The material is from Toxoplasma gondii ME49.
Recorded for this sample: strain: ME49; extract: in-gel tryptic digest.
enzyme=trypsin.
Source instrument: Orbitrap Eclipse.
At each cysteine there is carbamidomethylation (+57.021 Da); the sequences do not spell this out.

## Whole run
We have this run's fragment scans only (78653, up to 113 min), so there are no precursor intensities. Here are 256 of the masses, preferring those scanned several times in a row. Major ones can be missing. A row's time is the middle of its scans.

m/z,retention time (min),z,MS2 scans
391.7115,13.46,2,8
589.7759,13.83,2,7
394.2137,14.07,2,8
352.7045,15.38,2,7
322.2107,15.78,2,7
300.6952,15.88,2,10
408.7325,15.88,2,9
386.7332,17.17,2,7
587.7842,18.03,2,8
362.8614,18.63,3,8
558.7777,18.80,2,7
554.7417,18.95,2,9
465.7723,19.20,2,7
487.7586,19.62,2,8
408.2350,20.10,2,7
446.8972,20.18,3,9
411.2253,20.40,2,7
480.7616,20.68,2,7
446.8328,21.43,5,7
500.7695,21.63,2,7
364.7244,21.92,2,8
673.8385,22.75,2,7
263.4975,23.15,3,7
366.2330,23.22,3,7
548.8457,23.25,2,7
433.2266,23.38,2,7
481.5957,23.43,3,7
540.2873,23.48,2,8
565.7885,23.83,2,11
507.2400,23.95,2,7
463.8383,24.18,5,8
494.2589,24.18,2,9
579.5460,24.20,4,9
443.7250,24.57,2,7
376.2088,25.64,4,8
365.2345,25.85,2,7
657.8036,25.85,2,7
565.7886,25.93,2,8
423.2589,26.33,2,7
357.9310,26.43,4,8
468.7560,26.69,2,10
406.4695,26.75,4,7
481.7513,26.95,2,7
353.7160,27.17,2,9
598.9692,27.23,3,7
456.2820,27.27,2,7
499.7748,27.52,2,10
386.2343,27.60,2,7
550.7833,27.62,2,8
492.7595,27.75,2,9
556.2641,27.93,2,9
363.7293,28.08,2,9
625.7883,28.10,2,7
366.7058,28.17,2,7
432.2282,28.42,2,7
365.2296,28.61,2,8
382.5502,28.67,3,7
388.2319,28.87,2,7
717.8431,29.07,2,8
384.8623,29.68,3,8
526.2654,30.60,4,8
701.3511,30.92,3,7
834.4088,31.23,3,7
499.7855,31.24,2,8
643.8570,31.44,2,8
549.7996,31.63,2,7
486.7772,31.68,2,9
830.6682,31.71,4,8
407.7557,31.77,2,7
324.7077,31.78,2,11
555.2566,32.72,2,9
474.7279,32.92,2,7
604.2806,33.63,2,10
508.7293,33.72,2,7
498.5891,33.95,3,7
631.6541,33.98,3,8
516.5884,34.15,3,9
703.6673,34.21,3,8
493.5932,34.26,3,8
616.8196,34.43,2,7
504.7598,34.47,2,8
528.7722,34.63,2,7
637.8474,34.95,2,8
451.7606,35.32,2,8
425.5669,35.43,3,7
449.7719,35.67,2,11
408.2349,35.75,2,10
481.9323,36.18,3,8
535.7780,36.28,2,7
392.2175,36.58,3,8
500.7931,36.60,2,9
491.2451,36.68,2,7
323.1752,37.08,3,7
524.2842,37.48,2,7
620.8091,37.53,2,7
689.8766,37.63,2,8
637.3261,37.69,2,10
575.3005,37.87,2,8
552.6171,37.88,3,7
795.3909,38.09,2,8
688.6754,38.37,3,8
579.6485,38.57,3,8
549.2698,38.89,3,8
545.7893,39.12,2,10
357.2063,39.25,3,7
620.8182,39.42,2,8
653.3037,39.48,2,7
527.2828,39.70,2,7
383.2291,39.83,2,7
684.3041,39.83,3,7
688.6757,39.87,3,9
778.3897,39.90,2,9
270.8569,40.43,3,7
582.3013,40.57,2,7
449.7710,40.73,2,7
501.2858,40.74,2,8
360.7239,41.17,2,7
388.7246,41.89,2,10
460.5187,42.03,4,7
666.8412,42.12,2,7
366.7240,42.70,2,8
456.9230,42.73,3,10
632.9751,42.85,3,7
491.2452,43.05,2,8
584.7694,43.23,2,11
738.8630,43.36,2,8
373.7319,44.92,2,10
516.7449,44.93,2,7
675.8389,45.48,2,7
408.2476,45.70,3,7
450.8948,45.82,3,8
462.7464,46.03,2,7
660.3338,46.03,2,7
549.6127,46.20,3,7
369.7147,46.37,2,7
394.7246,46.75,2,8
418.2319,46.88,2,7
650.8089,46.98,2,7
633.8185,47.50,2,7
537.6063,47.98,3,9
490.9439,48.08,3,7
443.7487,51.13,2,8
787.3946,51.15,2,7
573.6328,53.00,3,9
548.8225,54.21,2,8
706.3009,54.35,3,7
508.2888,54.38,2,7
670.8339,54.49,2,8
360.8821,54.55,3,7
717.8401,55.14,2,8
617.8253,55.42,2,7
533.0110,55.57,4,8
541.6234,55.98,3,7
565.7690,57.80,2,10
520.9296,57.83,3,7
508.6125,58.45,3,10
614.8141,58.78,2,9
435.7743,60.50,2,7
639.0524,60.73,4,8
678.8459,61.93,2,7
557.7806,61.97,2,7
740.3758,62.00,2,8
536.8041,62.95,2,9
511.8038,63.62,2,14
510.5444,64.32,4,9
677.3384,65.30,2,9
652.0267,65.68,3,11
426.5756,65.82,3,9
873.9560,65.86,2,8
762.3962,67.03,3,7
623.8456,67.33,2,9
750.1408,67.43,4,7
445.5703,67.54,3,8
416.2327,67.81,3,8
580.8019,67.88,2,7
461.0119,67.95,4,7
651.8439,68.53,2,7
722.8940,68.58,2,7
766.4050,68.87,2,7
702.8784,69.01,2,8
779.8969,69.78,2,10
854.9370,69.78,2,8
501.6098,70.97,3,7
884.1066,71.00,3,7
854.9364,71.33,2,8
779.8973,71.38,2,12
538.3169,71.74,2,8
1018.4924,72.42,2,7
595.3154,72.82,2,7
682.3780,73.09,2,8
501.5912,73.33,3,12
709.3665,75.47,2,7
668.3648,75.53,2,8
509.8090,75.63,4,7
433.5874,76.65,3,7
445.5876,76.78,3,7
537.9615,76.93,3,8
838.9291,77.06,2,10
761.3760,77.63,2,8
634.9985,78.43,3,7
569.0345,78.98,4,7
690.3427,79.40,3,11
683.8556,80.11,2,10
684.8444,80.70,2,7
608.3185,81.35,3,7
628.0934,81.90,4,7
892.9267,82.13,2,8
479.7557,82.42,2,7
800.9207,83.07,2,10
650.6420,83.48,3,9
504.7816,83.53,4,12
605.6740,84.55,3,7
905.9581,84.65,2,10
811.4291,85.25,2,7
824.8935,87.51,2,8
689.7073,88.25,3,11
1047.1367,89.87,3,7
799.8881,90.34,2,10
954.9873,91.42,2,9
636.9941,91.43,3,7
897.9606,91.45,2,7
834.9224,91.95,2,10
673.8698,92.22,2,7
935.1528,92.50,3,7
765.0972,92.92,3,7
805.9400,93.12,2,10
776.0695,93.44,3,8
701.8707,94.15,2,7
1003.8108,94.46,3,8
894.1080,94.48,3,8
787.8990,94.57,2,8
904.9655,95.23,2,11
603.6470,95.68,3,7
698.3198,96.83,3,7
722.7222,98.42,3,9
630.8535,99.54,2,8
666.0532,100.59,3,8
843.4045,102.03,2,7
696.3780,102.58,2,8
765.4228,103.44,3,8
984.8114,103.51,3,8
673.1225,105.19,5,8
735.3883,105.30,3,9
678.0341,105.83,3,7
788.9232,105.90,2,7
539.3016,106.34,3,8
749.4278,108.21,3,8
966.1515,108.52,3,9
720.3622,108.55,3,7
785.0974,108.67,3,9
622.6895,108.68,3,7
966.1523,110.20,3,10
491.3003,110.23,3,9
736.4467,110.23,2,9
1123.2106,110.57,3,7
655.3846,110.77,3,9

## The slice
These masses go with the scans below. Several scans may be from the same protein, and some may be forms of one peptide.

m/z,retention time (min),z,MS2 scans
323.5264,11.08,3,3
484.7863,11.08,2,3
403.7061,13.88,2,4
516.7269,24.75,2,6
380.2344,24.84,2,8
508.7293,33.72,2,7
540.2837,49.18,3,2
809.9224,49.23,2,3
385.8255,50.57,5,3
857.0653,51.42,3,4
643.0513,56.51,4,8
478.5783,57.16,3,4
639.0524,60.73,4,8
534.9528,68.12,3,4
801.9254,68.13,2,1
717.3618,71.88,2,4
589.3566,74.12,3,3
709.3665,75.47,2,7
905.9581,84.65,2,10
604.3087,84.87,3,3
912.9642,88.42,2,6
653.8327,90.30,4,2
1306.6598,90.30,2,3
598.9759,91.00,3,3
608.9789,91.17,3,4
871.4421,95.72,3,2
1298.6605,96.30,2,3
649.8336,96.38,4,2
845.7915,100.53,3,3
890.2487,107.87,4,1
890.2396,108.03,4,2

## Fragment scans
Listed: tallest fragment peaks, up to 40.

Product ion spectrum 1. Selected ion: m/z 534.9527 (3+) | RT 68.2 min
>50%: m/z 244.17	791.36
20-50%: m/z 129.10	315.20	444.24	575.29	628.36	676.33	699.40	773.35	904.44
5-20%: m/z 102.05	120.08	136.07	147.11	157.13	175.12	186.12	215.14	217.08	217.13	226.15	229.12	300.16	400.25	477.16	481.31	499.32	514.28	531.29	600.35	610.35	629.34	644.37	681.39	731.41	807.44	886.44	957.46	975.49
Call: GKTLVEALDTMEAPK (99%)
Ions assigned: 791.36 -> y7; 244.17 -> y2; 676.33 -> y6; 699.40 -> b7; 575.29 -> y5; 129.10 -> y1-H2O; 773.35 -> y7-H2O; 315.20 -> y3; 904.44 -> y8; 444.24 -> y4; 681.39 -> b7-H2O; 499.32 -> b5; 186.12 -> b2; 215.14 -> int(TL); 229.12 -> int(VE); 610.35 -> b6-H2O; 226.15 -> y2-H2O; 147.11 -> y1; 886.44 -> y8-H2O; 481.31 -> b5-H2O; 957.46 -> y9-H2O; 400.25 -> b4; 477.16 -> int(DTME); 217.08 -> int(DT); 300.16 -> int(VEA); 102.05 -> Imm-E

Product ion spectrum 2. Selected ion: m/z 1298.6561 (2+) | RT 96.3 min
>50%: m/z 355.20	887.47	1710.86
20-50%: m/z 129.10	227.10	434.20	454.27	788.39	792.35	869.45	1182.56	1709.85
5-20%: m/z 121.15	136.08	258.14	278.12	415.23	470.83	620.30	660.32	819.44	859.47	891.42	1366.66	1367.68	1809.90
Call: VGYNPEKVPFVAISGFVGDNMVEK (90%)
Ions assigned: 355.20 -> int(PEK); 887.47 -> b8; 1709.85 -> y16; 869.45 -> b8-H2O; 454.27 -> int(PEKV); 227.10 -> int(PE); 434.20 -> b4; 788.39 -> b7; 792.35 -> y7; 129.10 -> a2; 620.30 -> y5; 891.42 -> y8; 1366.66 -> y13; 415.23 -> int(PFVA); 258.14 -> y2-H2O; 136.08 -> Imm-Y; 859.47 -> a8; 278.12 -> int(YN)

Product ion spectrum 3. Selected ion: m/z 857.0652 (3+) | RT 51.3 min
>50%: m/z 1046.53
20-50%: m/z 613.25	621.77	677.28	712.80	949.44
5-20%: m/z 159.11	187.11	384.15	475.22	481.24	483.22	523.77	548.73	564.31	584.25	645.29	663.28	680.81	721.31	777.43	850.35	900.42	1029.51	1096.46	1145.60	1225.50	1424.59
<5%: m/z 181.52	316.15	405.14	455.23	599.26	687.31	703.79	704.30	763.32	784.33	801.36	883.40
Call: SVEMHHEVM(+15.99)EQAVPGDNVGFNVK (99%)
Ions assigned: 1046.53 -> y10; 677.28 -> b11^2; 712.80 -> b12^2; 613.25 -> b10^2; 523.77 -> y10^2; 548.73 -> b9^2; 564.31 -> y5; 850.35 -> b7; 159.11 -> a2; 1225.50 -> b10; 187.11 -> b2; 777.43 -> y7; 1029.51 -> y10-NH3; 1096.46 -> b9; 1424.59 -> b12; 483.22 -> int(PGDNV); 475.22 -> b8^2; 721.31 -> b6; 584.25 -> b5; 384.15 -> int(PGDN); 1145.60 -> y11; 405.14 -> int(M(+15.99)EQ); 704.30 -> b12-NH3^2; 316.15 -> b3; 703.79 -> b12-H2O^2

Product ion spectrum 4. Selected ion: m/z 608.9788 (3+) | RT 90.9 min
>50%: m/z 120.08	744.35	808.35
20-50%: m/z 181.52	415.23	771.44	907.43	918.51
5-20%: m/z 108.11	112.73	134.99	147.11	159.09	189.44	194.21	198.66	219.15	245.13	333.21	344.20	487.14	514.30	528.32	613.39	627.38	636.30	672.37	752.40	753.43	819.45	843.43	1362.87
Call: VPFVAISGFVGDNM(+15.99)VEK (98%)
Ions assigned: 120.08 -> Imm-F; 808.35 -> y7; 744.35 -> y7-CH4SO; 771.44 -> b8; 415.23 -> int(PFVA); 907.43 -> y8; 918.51 -> b9; 843.43 -> y8-CH4SO; 147.11 -> y1; 636.30 -> y5; 753.43 -> b8-H2O; 514.30 -> b5; 627.38 -> b6; 344.20 -> b3; 528.32 -> int(PFVAI); 245.13 -> int(PF)

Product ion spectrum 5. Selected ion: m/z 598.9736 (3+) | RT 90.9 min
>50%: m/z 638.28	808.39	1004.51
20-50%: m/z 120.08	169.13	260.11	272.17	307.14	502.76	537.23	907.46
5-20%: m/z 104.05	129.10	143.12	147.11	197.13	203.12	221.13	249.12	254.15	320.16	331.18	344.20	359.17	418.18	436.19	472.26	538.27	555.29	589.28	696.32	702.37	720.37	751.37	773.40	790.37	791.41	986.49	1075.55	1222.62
Call: AGMVLTFAPVGLTTECK (99%)
Ions assigned: 808.39 -> y7; 1004.51 -> y9; 638.28 -> y5; 502.76 -> y9^2; 120.08 -> Imm-F; 307.14 -> y2; 169.13 -> int(PV-CO); 260.11 -> b3; 907.46 -> y8; 537.23 -> y4; 104.05 -> Imm-M; 791.41 -> b8; 751.37 -> y6; 197.13 -> int(PV); 702.37 -> b7-H2O; 359.17 -> b4; 1075.55 -> y10; 773.40 -> b8-H2O; 221.13 -> int(TF-CO); 436.19 -> y3; 331.18 -> a4; 986.49 -> y9-H2O; 249.12 -> int(TF); 254.15 -> int(PVG); 720.37 -> b7; 418.18 -> y3-H2O; 555.29 -> b6-H2O; 790.37 -> y7-H2O; 147.11 -> y1; 129.10 -> y1-H2O; 1222.62 -> y11; 472.26 -> b5; 538.27 -> y10^2; 320.16 -> int(TFA)

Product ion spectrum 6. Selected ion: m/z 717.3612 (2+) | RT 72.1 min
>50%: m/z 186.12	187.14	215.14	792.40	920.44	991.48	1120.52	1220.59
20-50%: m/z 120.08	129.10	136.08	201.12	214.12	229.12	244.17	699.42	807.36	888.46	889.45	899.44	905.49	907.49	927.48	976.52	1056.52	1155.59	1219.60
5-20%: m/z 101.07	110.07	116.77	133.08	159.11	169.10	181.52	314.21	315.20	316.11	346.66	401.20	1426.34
Call: TLVEALDTM(+15.99)EAPK (99%)
Ions assigned: 215.14 -> b2; 187.14 -> a2; 991.48 -> y9; 1120.52 -> y10; 920.44 -> y8; 807.36 -> y7; 1219.60 -> y11; 1056.52 -> y10-CH4SO; 129.10 -> y1-H2O; 244.17 -> y2; 201.12 -> int(VE-CO); 927.48 -> y9-CH4SO; 229.12 -> int(VE); 1155.59 -> y11-CH4SO; 314.21 -> b3; 315.20 -> y3; 346.66 -> y6^2; 169.10 -> int(AP)

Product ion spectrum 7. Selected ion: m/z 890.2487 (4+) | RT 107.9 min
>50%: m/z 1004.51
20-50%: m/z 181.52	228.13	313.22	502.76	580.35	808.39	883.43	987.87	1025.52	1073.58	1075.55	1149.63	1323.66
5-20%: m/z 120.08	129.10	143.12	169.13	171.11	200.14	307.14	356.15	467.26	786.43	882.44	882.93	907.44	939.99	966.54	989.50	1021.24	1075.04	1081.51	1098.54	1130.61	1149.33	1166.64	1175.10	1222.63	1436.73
Against scan 5, this peptide measures about 1763.07 Da heavier. The peaks in common include that scan's y2, y7, y8, y9, y9^2, y10 and y11.
Call: IGGIGTVPVGRVETGILKAGM(+15.99)VLTFAPVGLTTECK (90%)
Ions assigned: 1004.51 -> y9; 313.22 -> int(LKA); 808.39 -> y7; 1075.55 -> y10; 228.13 -> b3; 502.76 -> y9^2; 1323.66 -> y12; 580.35 -> b7-H2O; 1222.63 -> y11; 307.14 -> y2; 120.08 -> Imm-F; 907.44 -> y8; 129.10 -> y1-H2O; 1436.73 -> y13; 171.11 -> b2; 200.14 -> a3; 143.12 -> a2

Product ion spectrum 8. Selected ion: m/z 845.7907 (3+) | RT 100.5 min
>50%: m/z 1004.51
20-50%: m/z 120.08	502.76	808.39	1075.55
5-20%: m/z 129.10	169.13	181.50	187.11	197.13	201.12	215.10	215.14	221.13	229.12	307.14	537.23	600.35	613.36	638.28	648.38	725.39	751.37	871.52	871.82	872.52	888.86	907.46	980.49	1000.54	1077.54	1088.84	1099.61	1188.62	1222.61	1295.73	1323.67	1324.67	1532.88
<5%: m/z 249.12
Against scan 5, this peptide measures about 740.45 Da heavier. The peaks in common include scan 5's y5, y6, y7, y8, y9, y9^2, y10 and y11. Shifted by that mass: that scan's b3 to 1000.54 (b10 here), b4 to 1099.61 (b11 here).
Call: VETGILKAGMVLTFAPVGLTTECK (99%)
Ions assigned: 1004.51 -> y9; 808.39 -> y7; 1075.55 -> y10; 502.76 -> y9^2; 120.08 -> Imm-F; 1099.61 -> b11; 229.12 -> b2; 638.28 -> y5; 201.12 -> a2; 1324.67 -> y12 13C; 648.38 -> b13-H2O^2; 1222.61 -> y11; 307.14 -> y2; 129.10 -> y1-H2O; 1295.73 -> b13-H2O; 1323.67 -> y12; 907.46 -> y8; 1000.54 -> b10; 169.13 -> int(PV-CO); 197.13 -> int(PV); 537.23 -> y4; 751.37 -> y6; 221.13 -> int(TF-CO); 215.14 -> int(LT); 613.36 -> b6; 249.12 -> int(TF)

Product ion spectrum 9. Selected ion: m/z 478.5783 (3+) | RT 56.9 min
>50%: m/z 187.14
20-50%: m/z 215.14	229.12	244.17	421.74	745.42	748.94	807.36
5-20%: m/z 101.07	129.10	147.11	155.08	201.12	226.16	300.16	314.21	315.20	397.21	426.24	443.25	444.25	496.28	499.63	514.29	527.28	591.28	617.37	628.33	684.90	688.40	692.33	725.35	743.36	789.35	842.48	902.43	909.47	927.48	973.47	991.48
The same neutral mass as scan 6, at another charge, but 15 min earlier. Shared peaks include scan 6's b2, b3, y2, y3, y7 and y9.
Call: TLVEALDTM(+15.99)EAPK (99%)
Ions assigned: 187.14 -> a2; 244.17 -> y2; 215.14 -> b2; 229.12 -> int(VE); 807.36 -> y7; 201.12 -> int(VE-CO); 300.16 -> int(VEA); 743.36 -> y7-CH4SO; 591.28 -> y5; 315.20 -> y3; 692.33 -> y6; 789.35 -> y7-H2O; 444.25 -> y4; 147.11 -> y1; 129.10 -> y1-H2O; 628.33 -> y6-CH4SO; 973.47 -> y9-H2O; 514.29 -> b5; 927.48 -> y9-CH4SO; 527.28 -> y5-CH4SO; 314.21 -> b3; 443.25 -> b4; 991.48 -> y9; 426.24 -> y4-H2O; 226.16 -> y2-H2O; 496.28 -> b5-H2O; 902.43 -> y8-H2O
Likely interfering peptide: LPGASELLR, 2+, precursor 478.28. Ions: 617.37 -> y5; 688.40 -> y6; 745.42 -> y7; 842.48 -> y8

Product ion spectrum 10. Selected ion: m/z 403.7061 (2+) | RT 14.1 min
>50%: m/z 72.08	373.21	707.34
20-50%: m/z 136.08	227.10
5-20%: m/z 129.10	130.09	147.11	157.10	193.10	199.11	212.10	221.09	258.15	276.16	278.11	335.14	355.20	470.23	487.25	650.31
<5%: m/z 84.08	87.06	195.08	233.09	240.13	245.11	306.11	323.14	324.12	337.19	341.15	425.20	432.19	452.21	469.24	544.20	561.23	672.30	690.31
Call: VGYNPEK (99%)
Ions assigned: 72.08 -> Imm-V; 373.21 -> y3; 707.34 -> y6; 136.08 -> Imm-Y; 227.10 -> int(PE); 487.25 -> y4; 129.10 -> a2; 147.11 -> y1; 650.31 -> y5; 157.10 -> b2; 470.23 -> y4-NH3; 335.14 -> int(GYN); 193.10 -> int(GY-CO); 276.16 -> y2; 199.11 -> int(PE-CO); 355.20 -> y3-H2O; 258.15 -> y2-H2O; 278.11 -> int(YN); 221.09 -> int(GY); 130.09 -> y1-NH3; 212.10 -> int(NP); 87.06 -> Imm-N; 84.08 -> Imm-K-NH3; 341.15 -> int(NPE); 469.24 -> y4-H2O; 432.19 -> int(GYNP); 690.31 -> y6-NH3; 323.14 -> int(NPE-H2O)

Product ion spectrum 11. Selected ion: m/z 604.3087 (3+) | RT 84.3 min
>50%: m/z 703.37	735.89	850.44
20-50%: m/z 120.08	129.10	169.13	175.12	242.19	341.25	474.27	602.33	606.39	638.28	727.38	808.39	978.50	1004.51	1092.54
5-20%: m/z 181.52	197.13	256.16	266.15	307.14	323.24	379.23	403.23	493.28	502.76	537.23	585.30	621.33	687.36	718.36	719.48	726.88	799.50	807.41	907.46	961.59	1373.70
Against scan 5, this peptide measures about 16.01 Da heavier. The peaks in common include scan 5's y2, y4, y5, y7, y8, y9 and y9^2. Moved by the same mass: that scan's b8 to 807.41.
Call: AGM(+15.99)VLTFAPVGLTTECK (90%)
Ions assigned: 808.39 -> y7; 129.10 -> y1-H2O; 120.08 -> Imm-F; 1004.51 -> y9; 638.28 -> y5; 907.46 -> y8; 718.36 -> b7-H2O; 502.76 -> y9^2; 807.41 -> b8; 537.23 -> y4; 307.14 -> y2

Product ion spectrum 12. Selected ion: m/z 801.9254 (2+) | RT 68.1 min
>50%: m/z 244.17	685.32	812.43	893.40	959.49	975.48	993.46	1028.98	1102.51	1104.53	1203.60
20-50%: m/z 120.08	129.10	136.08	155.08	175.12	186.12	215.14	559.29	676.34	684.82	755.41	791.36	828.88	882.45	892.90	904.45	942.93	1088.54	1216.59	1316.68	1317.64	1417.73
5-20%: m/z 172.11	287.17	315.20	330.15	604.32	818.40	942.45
Same neutral mass as scan 1, at another charge and at about the same time. Recurring here: that scan's b2, y2, y3, y6, y7 and y8.
Call: GKTLVEALDTMEAPK (99%)
Ions assigned: 1104.53 -> y10; 1203.60 -> y11; 244.17 -> y2; 975.48 -> y9; 129.10 -> y1-H2O; 186.12 -> b2; 1316.68 -> y12; 1417.73 -> y13; 791.36 -> y7; 676.34 -> y6; 904.45 -> y8; 315.20 -> y3; 287.17 -> b3

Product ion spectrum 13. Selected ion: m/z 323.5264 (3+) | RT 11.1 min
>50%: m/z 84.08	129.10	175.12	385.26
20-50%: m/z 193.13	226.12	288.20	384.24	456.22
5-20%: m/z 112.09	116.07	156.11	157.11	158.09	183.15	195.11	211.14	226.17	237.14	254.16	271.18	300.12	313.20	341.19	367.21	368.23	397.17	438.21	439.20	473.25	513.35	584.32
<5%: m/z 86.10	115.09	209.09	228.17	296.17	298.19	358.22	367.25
Call: RPSDKPLR (99%)
Ions assigned: 385.26 -> y3; 84.08 -> Imm-K-NH3; 175.12 -> y1; 288.20 -> y2; 456.22 -> b4; 193.13 -> y3^2; 254.16 -> b2; 183.15 -> int(PL-CO); 341.19 -> b3; 368.23 -> y3-NH3; 112.09 -> Imm-R-NH3; 157.11 -> y1-H2O; 439.20 -> b4-NH3; 271.18 -> y2-NH3; 237.14 -> b2-NH3; 211.14 -> int(PL); 158.09 -> y1-NH3; 226.17 -> a2; 313.20 -> a3; 584.32 -> b5; 513.35 -> y4; 300.12 -> int(PSD); 438.21 -> b4-H2O; 367.25 -> y3-H2O; 86.10 -> Imm-L/I

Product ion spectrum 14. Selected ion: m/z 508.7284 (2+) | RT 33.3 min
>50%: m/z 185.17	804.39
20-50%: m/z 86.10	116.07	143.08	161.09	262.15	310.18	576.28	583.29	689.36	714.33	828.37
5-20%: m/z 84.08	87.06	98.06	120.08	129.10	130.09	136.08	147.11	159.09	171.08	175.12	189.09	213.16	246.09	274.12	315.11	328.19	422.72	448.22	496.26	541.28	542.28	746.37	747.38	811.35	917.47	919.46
Call: STNMSWYK (99%)
Ions assigned: 828.37 -> y6; 161.09 -> a2; 583.29 -> y4; 310.18 -> y2; 714.33 -> y5; 189.09 -> b2; 496.26 -> y3; 147.11 -> y1; 136.08 -> Imm-Y; 811.35 -> y6-NH3; 87.06 -> Imm-N; 129.10 -> y1-H2O; 84.08 -> Imm-K-NH3; 130.09 -> y1-NH3; 171.08 -> b2-H2O; 159.09 -> Imm-W

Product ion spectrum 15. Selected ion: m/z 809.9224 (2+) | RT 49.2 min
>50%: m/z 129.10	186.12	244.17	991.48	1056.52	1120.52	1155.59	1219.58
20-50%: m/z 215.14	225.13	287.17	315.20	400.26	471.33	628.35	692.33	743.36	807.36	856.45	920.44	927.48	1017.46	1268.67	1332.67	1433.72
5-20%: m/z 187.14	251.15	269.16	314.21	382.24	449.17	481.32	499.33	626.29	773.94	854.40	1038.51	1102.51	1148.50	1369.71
Compared with scan 1, the neutral mass is about 15.99 Da heavier. Shared peaks include scan 1's b2, b4, b5, y2 and y3. Shifted by that mass: that scan's y6 to 692.33, y7 to 807.36, y8 to 920.44.
Call: GKTLVEALDTM(+15.99)EAPK (99%)
Ions assigned: 1120.52 -> y10; 1056.52 -> y10-CH4SO; 129.10 -> y1-H2O; 186.12 -> b2; 1155.59 -> y11-CH4SO; 991.48 -> y9; 244.17 -> y2; 927.48 -> y9-CH4SO; 1268.67 -> y12-CH4SO; 287.17 -> b3; 400.26 -> b4; 920.44 -> y8; 1332.67 -> y12; 807.36 -> y7; 215.14 -> int(TL); 856.45 -> y8-CH4SO; 315.20 -> y3; 692.33 -> y6; 471.33 -> a5; 743.36 -> y7-CH4SO; 1433.72 -> y13; 499.33 -> b5; 1102.51 -> y10-H2O; 269.16 -> b3-H2O; 382.24 -> b4-H2O; 187.14 -> int(TL-CO); 481.32 -> b5-H2O; 449.17 -> int(TM(+15.99)EA)

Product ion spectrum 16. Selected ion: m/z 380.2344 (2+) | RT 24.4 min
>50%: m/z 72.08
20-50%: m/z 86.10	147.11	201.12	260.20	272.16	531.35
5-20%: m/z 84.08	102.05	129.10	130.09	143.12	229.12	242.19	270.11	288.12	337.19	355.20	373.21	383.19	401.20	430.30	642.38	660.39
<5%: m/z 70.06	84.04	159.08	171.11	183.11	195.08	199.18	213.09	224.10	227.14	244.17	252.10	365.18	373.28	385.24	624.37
Call: VETGILK (99%)
Ions assigned: 72.08 -> Imm-V; 86.10 -> Imm-L/I; 201.12 -> a2; 260.20 -> y2; 531.35 -> y5; 272.16 -> int(TGI); 147.11 -> y1; 660.39 -> y6; 129.10 -> y1-H2O; 102.05 -> Imm-E; 229.12 -> b2; 288.12 -> int(ETG); 642.38 -> y6-H2O; 430.30 -> y4; 130.09 -> y1-NH3; 84.08 -> Imm-K-NH3; 270.11 -> int(ETG-H2O); 401.20 -> int(ETGI); 242.19 -> y2-H2O; 143.12 -> int(GI-CO); 373.28 -> y3; 84.04 -> Imm-E-H2O; 159.08 -> int(TG); 385.24 -> int(TGIL); 171.11 -> int(GI)

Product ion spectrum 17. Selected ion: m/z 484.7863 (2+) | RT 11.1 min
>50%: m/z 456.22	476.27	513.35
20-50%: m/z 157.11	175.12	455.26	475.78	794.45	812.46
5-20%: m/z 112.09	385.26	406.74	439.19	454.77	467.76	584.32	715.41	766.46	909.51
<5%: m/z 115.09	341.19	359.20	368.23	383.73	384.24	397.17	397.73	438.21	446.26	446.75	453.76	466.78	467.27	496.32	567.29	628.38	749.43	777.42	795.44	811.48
The same neutral mass as scan 13, in a different charge state and at about the same time. Recurring here: scan 13's b3, b4, b5, y1, y3 and y4.
Call: RPSDKPLR (99%)
Ions assigned: 476.27 -> precursor-NH3^2; 513.35 -> y4; 456.22 -> b4; 812.46 -> y7; 175.12 -> y1; 475.78 -> precursor-H2O^2; 794.45 -> b7; 157.11 -> y1-H2O; 766.46 -> a7; 406.74 -> y7^2; 439.19 -> b4-NH3; 584.32 -> b5; 112.09 -> Imm-R-NH3; 385.26 -> y3; 715.41 -> y6; 795.44 -> y7-NH3; 397.73 -> b7^2; 496.32 -> y4-NH3; 777.42 -> b7-NH3; 368.23 -> y3-NH3; 341.19 -> b3; 628.38 -> y5; 438.21 -> b4-H2O; 567.29 -> b5-NH3

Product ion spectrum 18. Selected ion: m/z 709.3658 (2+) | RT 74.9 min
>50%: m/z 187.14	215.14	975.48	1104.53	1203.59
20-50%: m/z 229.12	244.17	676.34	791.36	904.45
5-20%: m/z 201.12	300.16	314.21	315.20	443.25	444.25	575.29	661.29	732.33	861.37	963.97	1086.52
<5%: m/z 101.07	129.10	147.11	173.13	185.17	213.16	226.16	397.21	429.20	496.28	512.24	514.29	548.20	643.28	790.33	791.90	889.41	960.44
Relative to scan 6, this peptide measures about 15.99 Da lighter. The peaks in common include scan 6's b2, b3, y2 and y3. Shifted by that mass: that scan's y7 to 791.36, y8 to 904.45, y9 to 975.48, y10 to 1104.53, y11 to 1203.59.
Call: TLVEALDTMEAPK (99%)
Ions assigned: 187.14 -> a2; 215.14 -> b2; 1104.53 -> y10; 975.48 -> y9; 1203.59 -> y11; 904.45 -> y8; 791.36 -> y7; 244.17 -> y2; 229.12 -> int(VE); 676.34 -> y6; 314.21 -> b3; 315.20 -> y3; 201.12 -> int(VE-CO); 300.16 -> int(VEA); 1086.52 -> y10-H2O; 444.25 -> y4; 575.29 -> y5; 443.25 -> b4; 496.28 -> b5-H2O; 514.29 -> b5; 147.11 -> y1; 129.10 -> y1-H2O; 185.17 -> int(LV-CO); 213.16 -> int(LV); 429.20 -> int(EALD); 226.16 -> y2-H2O

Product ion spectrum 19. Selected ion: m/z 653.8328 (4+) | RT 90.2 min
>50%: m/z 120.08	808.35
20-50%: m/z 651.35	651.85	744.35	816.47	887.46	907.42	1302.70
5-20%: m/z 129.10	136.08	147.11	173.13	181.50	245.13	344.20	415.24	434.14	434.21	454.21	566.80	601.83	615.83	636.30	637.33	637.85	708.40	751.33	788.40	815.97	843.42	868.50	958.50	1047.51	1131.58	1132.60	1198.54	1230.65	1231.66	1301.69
Relative to scan 2, this peptide measures about 16.00 Da heavier. Recurring here: scan 2's b4, b7 and b8. Shifted by that mass: that scan's y5 to 636.30, y7 to 808.35, y8 to 907.42.
Call: VGYNPEKVPFVAISGFVGDNM(+15.99)VEK (99%)
Ions assigned: 808.35 -> y7; 120.08 -> Imm-F; 744.35 -> y7-CH4SO; 651.85 -> b12^2 13C; 651.35 -> b12^2; 887.46 -> b8; 907.42 -> y8; 136.08 -> Imm-Y; 636.30 -> y5; 615.83 -> b11^2; 344.20 -> int(VPF); 434.21 -> b4; 245.13 -> int(PF); 1301.69 -> b12; 129.10 -> a2; 751.33 -> y6; 1231.66 -> b11 13C; 434.14 -> int(GDNM(+15.99)); 454.21 -> y8^2; 788.40 -> b7; 843.42 -> y8-CH4SO; 1230.65 -> b11; 415.24 -> int(PFVA); 1131.58 -> b10; 1198.54 -> y11; 147.11 -> y1; 1047.51 -> y10-CH4SO

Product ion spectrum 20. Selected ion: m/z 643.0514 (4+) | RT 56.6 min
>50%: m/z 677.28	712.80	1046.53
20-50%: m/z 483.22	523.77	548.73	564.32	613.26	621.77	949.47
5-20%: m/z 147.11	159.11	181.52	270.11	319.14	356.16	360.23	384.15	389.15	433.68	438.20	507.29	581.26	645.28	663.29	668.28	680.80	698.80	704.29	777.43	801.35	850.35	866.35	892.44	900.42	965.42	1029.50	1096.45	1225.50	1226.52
Same neutral mass as scan 3, in a different charge state, but 5 min later. A modification may sit on another residue here, which would move the fragments between the two sites. The peaks in common include that scan's b10, b10^2, b11^2, b12^2, y5, y7, y10 and y10^2.
Call: SVEM(+15.99)HHEVMEQAVPGDNVGFNVK (99%)
Ions assigned: 677.28 -> b11^2; 1046.53 -> y10; 712.80 -> b12^2; 613.26 -> b10^2; 564.32 -> y5; 523.77 -> y10^2; 548.73 -> b9^2; 483.22 -> b8^2; 384.15 -> int(PGDN); 159.11 -> a2; 866.35 -> b7; 1225.50 -> b10; 1029.50 -> y10-NH3; 965.42 -> b8; 1096.45 -> b9; 270.11 -> int(PGD); 668.28 -> b11-H2O^2; 433.68 -> b7^2; 389.15 -> int(MEQ); 777.43 -> y7; 704.29 -> b12-NH3^2; 319.14 -> int(GFN); 147.11 -> y1; 507.29 -> y4; 360.23 -> y3

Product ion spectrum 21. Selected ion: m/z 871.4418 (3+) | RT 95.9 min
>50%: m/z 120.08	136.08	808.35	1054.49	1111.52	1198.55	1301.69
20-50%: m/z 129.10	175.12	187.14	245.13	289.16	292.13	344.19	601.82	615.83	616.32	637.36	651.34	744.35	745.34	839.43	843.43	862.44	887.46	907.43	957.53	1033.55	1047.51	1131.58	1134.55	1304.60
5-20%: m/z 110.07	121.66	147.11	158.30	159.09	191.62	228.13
Same neutral mass as scan 19, in a different charge state, but 6 min later. Recurring here: that scan's b10, b11^2, b12, b12^2, y1, y7, y8 and y11.
Call: VGYNPEKVPFVAISGFVGDNM(+15.99)VEK (90%)
Ions assigned: 808.35 -> y7; 136.08 -> Imm-Y; 1198.55 -> y11; 1111.52 -> y10; 1301.69 -> b12; 120.08 -> Imm-F; 1054.49 -> y9; 887.46 -> b8; 1134.55 -> y11-CH4SO; 907.43 -> y8; 1131.58 -> b10; 1047.51 -> y10-CH4SO; 744.35 -> y7-CH4SO; 651.34 -> b12^2; 129.10 -> a2; 245.13 -> int(PF); 615.83 -> b11^2; 147.11 -> y1

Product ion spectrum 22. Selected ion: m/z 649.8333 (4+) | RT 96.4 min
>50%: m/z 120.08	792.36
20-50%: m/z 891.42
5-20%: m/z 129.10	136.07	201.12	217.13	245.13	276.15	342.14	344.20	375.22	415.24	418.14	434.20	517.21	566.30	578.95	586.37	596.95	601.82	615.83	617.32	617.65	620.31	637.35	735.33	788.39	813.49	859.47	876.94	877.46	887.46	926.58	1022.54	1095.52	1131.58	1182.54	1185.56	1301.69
Same neutral mass as scan 2, at another charge and at about the same time. Shared peaks include scan 2's b4, b7, b8, y5, y7 and y8.
Call: VGYNPEKVPFVAISGFVGDNMVEK (99%)
Ions assigned: 792.36 -> y7; 120.08 -> Imm-F; 891.42 -> y8; 887.46 -> b8; 615.83 -> b11^2; 136.07 -> Imm-Y; 434.20 -> b4; 1301.69 -> b12; 735.33 -> y6; 620.31 -> y5; 129.10 -> a2; 859.47 -> a8; 566.30 -> b10^2; 344.20 -> int(VPF); 1131.58 -> b10; 245.13 -> int(PF); 276.15 -> y2; 1182.54 -> y11; 217.13 -> int(PF-CO); 1095.52 -> y10; 201.12 -> int(IS); 375.22 -> y3; 418.14 -> int(GDNM); 788.39 -> b7; 415.24 -> int(PFVA)

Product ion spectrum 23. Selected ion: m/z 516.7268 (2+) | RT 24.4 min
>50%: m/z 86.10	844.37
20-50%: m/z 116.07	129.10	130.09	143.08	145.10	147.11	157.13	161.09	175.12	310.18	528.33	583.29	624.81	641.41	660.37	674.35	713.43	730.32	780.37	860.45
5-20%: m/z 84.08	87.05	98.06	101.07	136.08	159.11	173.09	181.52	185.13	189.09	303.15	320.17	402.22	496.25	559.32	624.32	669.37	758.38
Compared with scan 14, this peptide measures about 16.00 Da heavier. Shared peaks include that scan's b2, y1, y2, y3 and y4. Moved by the same mass: scan 14's y5 to 730.32, y6 to 844.37.
Call: STNM(+15.99)SWYK (99%)
Ions assigned: 844.37 -> y6; 780.37 -> y6-CH4SO; 161.09 -> a2; 147.11 -> y1; 583.29 -> y4; 730.32 -> y5; 310.18 -> y2; 129.10 -> y1-H2O; 130.09 -> y1-NH3; 189.09 -> b2; 496.25 -> y3; 136.08 -> Imm-Y; 84.08 -> Imm-K-NH3; 87.05 -> Imm-N

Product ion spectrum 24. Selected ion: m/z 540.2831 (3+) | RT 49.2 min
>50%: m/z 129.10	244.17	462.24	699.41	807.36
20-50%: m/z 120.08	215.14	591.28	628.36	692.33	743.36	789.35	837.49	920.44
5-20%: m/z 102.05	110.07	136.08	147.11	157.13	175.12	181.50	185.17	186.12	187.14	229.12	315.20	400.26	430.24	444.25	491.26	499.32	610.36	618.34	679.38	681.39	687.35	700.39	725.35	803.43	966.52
The same neutral mass as scan 15, at another charge and at about the same time. Shared peaks include that scan's b2, b4, b5, y2, y3, y6, y7 and y8.
Call: GKTLVEALDTM(+15.99)EAPK (99%)
Ions assigned: 807.36 -> y7; 699.41 -> b7; 244.17 -> y2; 129.10 -> y1-H2O; 692.33 -> y6; 743.36 -> y7-CH4SO; 628.36 -> b6; 789.35 -> y7-H2O; 215.14 -> int(TL); 591.28 -> y5; 920.44 -> y8; 147.11 -> y1; 187.14 -> int(TL-CO); 681.39 -> b7-H2O; 444.25 -> y4; 315.20 -> y3; 499.32 -> b5; 610.36 -> b6-H2O; 229.12 -> int(VE); 400.26 -> b4; 102.05 -> Imm-E; 186.12 -> b2

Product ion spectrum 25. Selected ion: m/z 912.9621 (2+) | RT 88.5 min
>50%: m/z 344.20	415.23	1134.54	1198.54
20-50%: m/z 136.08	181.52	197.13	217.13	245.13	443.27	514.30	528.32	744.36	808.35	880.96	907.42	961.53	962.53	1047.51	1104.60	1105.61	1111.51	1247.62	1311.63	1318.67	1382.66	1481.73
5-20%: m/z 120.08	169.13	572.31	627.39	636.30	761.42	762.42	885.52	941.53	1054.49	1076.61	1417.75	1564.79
Same neutral mass as scan 4, in a different charge state, but 2 min earlier. Recurring here: scan 4's b3, b5, b6, y5, y7 and y8.
Call: VPFVAISGFVGDNM(+15.99)VEK (99%)
Ions assigned: 344.20 -> b3; 1198.54 -> y11; 1134.54 -> y11-CH4SO; 415.23 -> int(PFVA); 245.13 -> int(PF); 1318.67 -> y13-CH4SO; 1382.66 -> y13; 1111.51 -> y10; 197.13 -> b2; 1047.51 -> y10-CH4SO; 1311.63 -> y12; 880.96 -> precursor-CH4SO^2; 443.27 -> b4; 808.35 -> y7; 514.30 -> b5; 1247.62 -> y12-CH4SO; 217.13 -> int(PF-CO); 744.36 -> y7-CH4SO; 907.42 -> y8; 1481.73 -> y14; 528.32 -> int(PFVAI); 120.08 -> Imm-F; 572.31 -> y5-CH4SO; 169.13 -> a2; 636.30 -> y5; 627.39 -> b6; 1054.49 -> y9

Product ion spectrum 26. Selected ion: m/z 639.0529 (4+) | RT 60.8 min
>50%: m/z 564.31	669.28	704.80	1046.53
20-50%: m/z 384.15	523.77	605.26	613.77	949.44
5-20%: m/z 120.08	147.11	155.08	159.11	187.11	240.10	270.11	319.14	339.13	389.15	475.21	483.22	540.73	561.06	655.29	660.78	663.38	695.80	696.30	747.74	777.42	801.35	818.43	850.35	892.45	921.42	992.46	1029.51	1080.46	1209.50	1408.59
Against scan 3, this peptide measures about 15.99 Da lighter. Recurring here: that scan's b2, b7, b8^2, y5, y7, y10 and y10^2. Shifted by that mass, divided by the ion's charge: that scan's b9 to 1080.46, b9^2 to 540.73, b10 to 1209.50, b10^2 to 605.26, b11^2 to 669.28.
Call: SVEMHHEVMEQAVPGDNVGFNVK (99%)
Ions assigned: 669.28 -> b11^2; 1046.53 -> y10; 704.80 -> b12^2; 564.31 -> y5; 523.77 -> y10^2; 605.26 -> b10^2; 384.15 -> int(PGDN); 1209.50 -> b10; 540.73 -> b9^2; 475.21 -> b8^2; 159.11 -> a2; 850.35 -> b7; 1029.51 -> y10-NH3; 1080.46 -> b9; 777.42 -> y7; 696.30 -> b12-NH3^2; 270.11 -> int(PGD); 389.15 -> int(MEQ); 663.38 -> y6; 147.11 -> y1; 187.11 -> b2; 319.14 -> int(GFN); 660.78 -> b11-NH3^2; 892.45 -> y8; 483.22 -> int(PGDNV); 695.80 -> b12-H2O^2; 1408.59 -> b12; 155.08 -> int(PG); 120.08 -> Imm-F

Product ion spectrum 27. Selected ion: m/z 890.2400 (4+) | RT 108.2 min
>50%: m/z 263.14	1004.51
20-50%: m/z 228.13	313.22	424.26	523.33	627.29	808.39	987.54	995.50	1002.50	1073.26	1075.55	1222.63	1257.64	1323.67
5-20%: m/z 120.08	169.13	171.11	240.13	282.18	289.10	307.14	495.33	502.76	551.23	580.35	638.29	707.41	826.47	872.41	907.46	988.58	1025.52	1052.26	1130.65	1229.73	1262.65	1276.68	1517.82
Same precursor as scan 7 and at about the same time. The peaks in common include that scan's y2, y7, y8, y9, y9^2, y10, y11 and y12.
Call: IGGIGTVPVGRVETGILKAGM(+15.99)VLTFAPVGLTTECK (90%)
Ions assigned: 1004.51 -> y9; 808.39 -> y7; 987.54 -> y28^3; 228.13 -> b3; 1073.26 -> y31^3; 1075.55 -> y10; 313.22 -> int(LKA); 1323.67 -> y12; 1222.63 -> y11; 502.76 -> y9^2; 120.08 -> Imm-F; 1517.82 -> y14-H2O; 580.35 -> b7-H2O; 907.46 -> y8; 307.14 -> y2; 638.29 -> y5; 171.11 -> b2

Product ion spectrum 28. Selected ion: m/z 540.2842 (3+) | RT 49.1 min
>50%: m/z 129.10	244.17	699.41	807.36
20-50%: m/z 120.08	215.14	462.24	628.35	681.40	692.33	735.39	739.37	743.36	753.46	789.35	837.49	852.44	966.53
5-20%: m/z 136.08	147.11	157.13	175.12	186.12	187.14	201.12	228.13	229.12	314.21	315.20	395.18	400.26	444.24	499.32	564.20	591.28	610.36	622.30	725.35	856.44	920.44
The same neutral mass as scan 15, at another charge and at about the same time. Recurring here: scan 15's b2, b4, b5, y2, y3, y6, y7 and y8.
Call: GKTLVEALDTM(+15.99)EAPK (99%)
Ions assigned: 807.36 -> y7; 244.17 -> y2; 699.41 -> b7; 129.10 -> y1-H2O; 743.36 -> y7-CH4SO; 692.33 -> y6; 215.14 -> int(TL); 681.40 -> b7-H2O; 789.35 -> y7-H2O; 610.36 -> b6-H2O; 591.28 -> y5; 147.11 -> y1; 920.44 -> y8; 499.32 -> b5; 186.12 -> b2; 315.20 -> y3; 444.24 -> y4; 229.12 -> int(VE); 856.44 -> y8-CH4SO; 395.18 -> y7-H2O^2; 400.26 -> b4; 187.14 -> int(TL-CO); 314.21 -> int(TLV); 201.12 -> int(VE-CO)

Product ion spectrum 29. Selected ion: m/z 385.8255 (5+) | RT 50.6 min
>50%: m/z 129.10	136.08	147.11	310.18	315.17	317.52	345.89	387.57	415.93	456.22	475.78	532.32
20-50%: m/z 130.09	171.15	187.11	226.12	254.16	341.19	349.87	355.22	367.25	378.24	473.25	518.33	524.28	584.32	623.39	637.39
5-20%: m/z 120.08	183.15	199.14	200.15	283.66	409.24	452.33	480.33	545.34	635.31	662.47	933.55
Against scan 17, the neutral mass is about 956.53 Da heavier. Shared peaks include scan 17's b3, b4 and b5.
Call: RPSDKPLRLPLQDVYK (99%)
Ions assigned: 310.18 -> y2; 456.22 -> b4; 129.10 -> y1-H2O; 475.78 -> b8^2; 317.52 -> b8^3; 136.08 -> Imm-Y; 147.11 -> y1; 532.32 -> b9^2; 387.57 -> b10^3; 130.09 -> y1-NH3; 355.22 -> b9^3; 524.28 -> y4; 584.32 -> b5; 341.19 -> b3; 637.39 -> b11^2; 367.25 -> int(PLR); 254.16 -> b2; 635.31 -> y5-NH3; 409.24 -> y3; 480.33 -> int(PLRL); 283.66 -> b5-H2O^2

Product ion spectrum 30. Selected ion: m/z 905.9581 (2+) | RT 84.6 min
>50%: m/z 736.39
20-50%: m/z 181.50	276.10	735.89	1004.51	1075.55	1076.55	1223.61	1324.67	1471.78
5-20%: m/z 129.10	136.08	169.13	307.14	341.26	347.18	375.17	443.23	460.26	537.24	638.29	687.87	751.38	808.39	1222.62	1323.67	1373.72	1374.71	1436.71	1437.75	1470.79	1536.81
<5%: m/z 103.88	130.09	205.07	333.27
Same neutral mass as scan 11, at another charge and at about the same time. Shared peaks include that scan's y2, y4, y5, y7 and y9.
Call: AGM(+15.99)VLTFAPVGLTTECK (99%)
Ions assigned: 1004.51 -> y9; 276.10 -> b3; 1076.55 -> y10 13C; 1075.55 -> y10; 808.39 -> y7; 375.17 -> b4; 638.29 -> y5; 1323.67 -> y12; 129.10 -> y1-H2O; 307.14 -> y2; 1222.62 -> y11; 347.18 -> a4; 537.24 -> y4; 130.09 -> y1-NH3

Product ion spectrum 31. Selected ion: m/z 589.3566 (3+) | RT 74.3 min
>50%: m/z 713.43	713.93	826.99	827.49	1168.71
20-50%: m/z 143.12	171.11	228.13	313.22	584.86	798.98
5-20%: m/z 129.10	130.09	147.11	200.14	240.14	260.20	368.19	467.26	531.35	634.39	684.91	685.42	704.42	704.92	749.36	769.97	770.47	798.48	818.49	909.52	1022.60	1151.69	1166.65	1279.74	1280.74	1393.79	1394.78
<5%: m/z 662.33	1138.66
Against scan 16, this peptide measures about 1006.59 Da heavier. The peaks in common include scan 16's y1, y2 and y5.
Call: IGGIGTVPVGRVETGILK (99%)
Ions assigned: 713.93 -> y14^2 13C; 827.49 -> y17^2 13C; 713.43 -> y14^2; 826.99 -> y17^2; 1168.71 -> y11; 584.86 -> y11^2; 228.13 -> b3; 798.98 -> y16^2 13C; 143.12 -> a2; 171.11 -> b2; 260.20 -> y2; 798.48 -> y16^2; 147.11 -> y1; 129.10 -> y1-H2O; 685.42 -> y13^2 13C; 634.39 -> y12^2; 684.91 -> y13^2; 818.49 -> y17-NH3^2; 704.92 -> y14-NH3^2; 200.14 -> a3; 770.47 -> y15^2 13C; 130.09 -> y1-NH3; 704.42 -> y14-H2O^2; 769.97 -> y15^2; 531.35 -> y5; 1393.79 -> b15; 1151.69 -> y11-NH3

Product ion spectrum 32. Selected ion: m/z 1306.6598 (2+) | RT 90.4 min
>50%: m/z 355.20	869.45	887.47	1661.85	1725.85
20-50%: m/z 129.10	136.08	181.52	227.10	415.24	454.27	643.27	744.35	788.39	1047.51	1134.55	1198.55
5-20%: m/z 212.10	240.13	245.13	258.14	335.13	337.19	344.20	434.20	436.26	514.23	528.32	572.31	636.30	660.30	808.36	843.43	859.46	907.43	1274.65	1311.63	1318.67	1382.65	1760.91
Same neutral mass as scan 21, in a different charge state, but 6 min earlier. Recurring here: scan 21's b8, y7, y8 and y11.
Call: VGYNPEKVPFVAISGFVGDNM(+15.99)VEK (90%)
Ions assigned: 1661.85 -> y16-CH4SO; 355.20 -> int(PEK); 887.47 -> b8; 1725.85 -> y16; 869.45 -> b8-H2O; 788.39 -> b7; 1134.55 -> y11-CH4SO; 227.10 -> int(PE); 744.35 -> y7-CH4SO; 1047.51 -> y10-CH4SO; 136.08 -> Imm-Y; 454.27 -> int(PEKV); 129.10 -> a2; 643.27 -> b6-NH3; 415.24 -> int(PFVA); 1198.55 -> y11; 636.30 -> y5; 808.36 -> y7; 434.20 -> b4; 1318.67 -> y13-CH4SO; 1382.65 -> y13; 344.20 -> int(VPF); 572.31 -> y5-CH4SO; 337.19 -> int(PEK-H2O); 660.30 -> b6; 258.14 -> y2-H2O; 528.32 -> int(PFVAI); 1311.63 -> y12; 335.13 -> int(GYN); 514.23 -> b5-NH3; 907.43 -> y8; 245.13 -> int(PF); 212.10 -> int(NP)

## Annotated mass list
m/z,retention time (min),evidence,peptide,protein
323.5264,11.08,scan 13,RPSDKPLR,Elongation factor 1-alpha (A0A125YKL3)
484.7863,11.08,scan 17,RPSDKPLR,Elongation factor 1-alpha (A0A125YKL3)
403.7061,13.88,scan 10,VGYNPEK,Elongation factor 1-alpha (A0A125YKL3)
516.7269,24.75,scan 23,STNM(+15.99)SWYK,Elongation factor 1-alpha (A0A125YKL3)
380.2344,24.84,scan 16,VETGILK,Elongation factor 1-alpha (A0A125YKL3)
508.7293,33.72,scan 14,STNMSWYK,Elongation factor 1-alpha (A0A125YKL3)
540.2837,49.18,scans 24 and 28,GKTLVEALDTM(+15.99)EAPK,Elongation factor 1-alpha (A0A125YKL3)
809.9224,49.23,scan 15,GKTLVEALDTM(+15.99)EAPK,Elongation factor 1-alpha (A0A125YKL3)
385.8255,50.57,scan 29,RPSDKPLRLPLQDVYK,Elongation factor 1-alpha (A0A125YKL3)
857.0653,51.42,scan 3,SVEMHHEVM(+15.99)EQAVPGDNVGFNVK,Elongation factor 1-alpha (A0A125YKL3)
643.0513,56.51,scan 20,SVEM(+15.99)HHEVMEQAVPGDNVGFNVK,Elongation factor 1-alpha (A0A125YKL3)
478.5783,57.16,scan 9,TLVEALDTM(+15.99)EAPK,Elongation factor 1-alpha (A0A125YKL3)
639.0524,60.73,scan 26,SVEMHHEVMEQAVPGDNVGFNVK,Elongation factor 1-alpha (A0A125YKL3)
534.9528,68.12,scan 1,GKTLVEALDTMEAPK,Elongation factor 1-alpha (A0A125YKL3)
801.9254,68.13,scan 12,GKTLVEALDTMEAPK,Elongation factor 1-alpha (A0A125YKL3)
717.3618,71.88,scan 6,TLVEALDTM(+15.99)EAPK,Elongation factor 1-alpha (A0A125YKL3)
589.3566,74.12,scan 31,IGGIGTVPVGRVETGILK,Elongation factor 1-alpha (A0A125YKL3)
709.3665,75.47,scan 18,TLVEALDTMEAPK,Elongation factor 1-alpha (A0A125YKL3)
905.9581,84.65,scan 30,AGM(+15.99)VLTFAPVGLTTECK,Elongation factor 1-alpha (A0A125YKL3)
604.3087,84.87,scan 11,AGM(+15.99)VLTFAPVGLTTECK,Elongation factor 1-alpha (A0A125YKL3)
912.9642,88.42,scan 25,VPFVAISGFVGDNM(+15.99)VEK,Elongation factor 1-alpha (A0A125YKL3)
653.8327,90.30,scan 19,VGYNPEKVPFVAISGFVGDNM(+15.99)VEK,Elongation factor 1-alpha (A0A125YKL3)
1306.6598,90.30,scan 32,VGYNPEKVPFVAISGFVGDNM(+15.99)VEK,Elongation factor 1-alpha (A0A125YKL3)
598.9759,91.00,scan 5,AGMVLTFAPVGLTTECK,Elongation factor 1-alpha (A0A125YKL3)
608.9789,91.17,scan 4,VPFVAISGFVGDNM(+15.99)VEK,Elongation factor 1-alpha (A0A125YKL3)
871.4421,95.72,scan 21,VGYNPEKVPFVAISGFVGDNM(+15.99)VEK,Elongation factor 1-alpha (A0A125YKL3)
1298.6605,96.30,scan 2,VGYNPEKVPFVAISGFVGDNMVEK,Elongation factor 1-alpha (A0A125YKL3)
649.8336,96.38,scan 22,VGYNPEKVPFVAISGFVGDNMVEK,Elongation factor 1-alpha (A0A125YKL3)
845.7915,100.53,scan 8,VETGILKAGMVLTFAPVGLTTECK,Elongation factor 1-alpha (A0A125YKL3)
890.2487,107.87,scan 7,IGGIGTVPVGRVETGILKAGM(+15.99)VLTFAPVGLTTECK,Elongation factor 1-alpha (A0A125YKL3)
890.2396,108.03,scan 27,IGGIGTVPVGRVETGILKAGM(+15.99)VLTFAPVGLTTECK,Elongation factor 1-alpha (A0A125YKL3)

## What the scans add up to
- Scans 1, 2, 3, 4, 5, 6, 7, 8, 9, 10, 11, 12, 13, 14, 15, 16, 17, 18, 19, 20, 21, 22, 23, 24, 25, 26, 27, 28, 29, 30, 31 and 32: 14 peptides of Elongation factor 1-alpha (TGME49_286420, A0A125YKL3). These scans cover residues 179-299 of its 448 residues.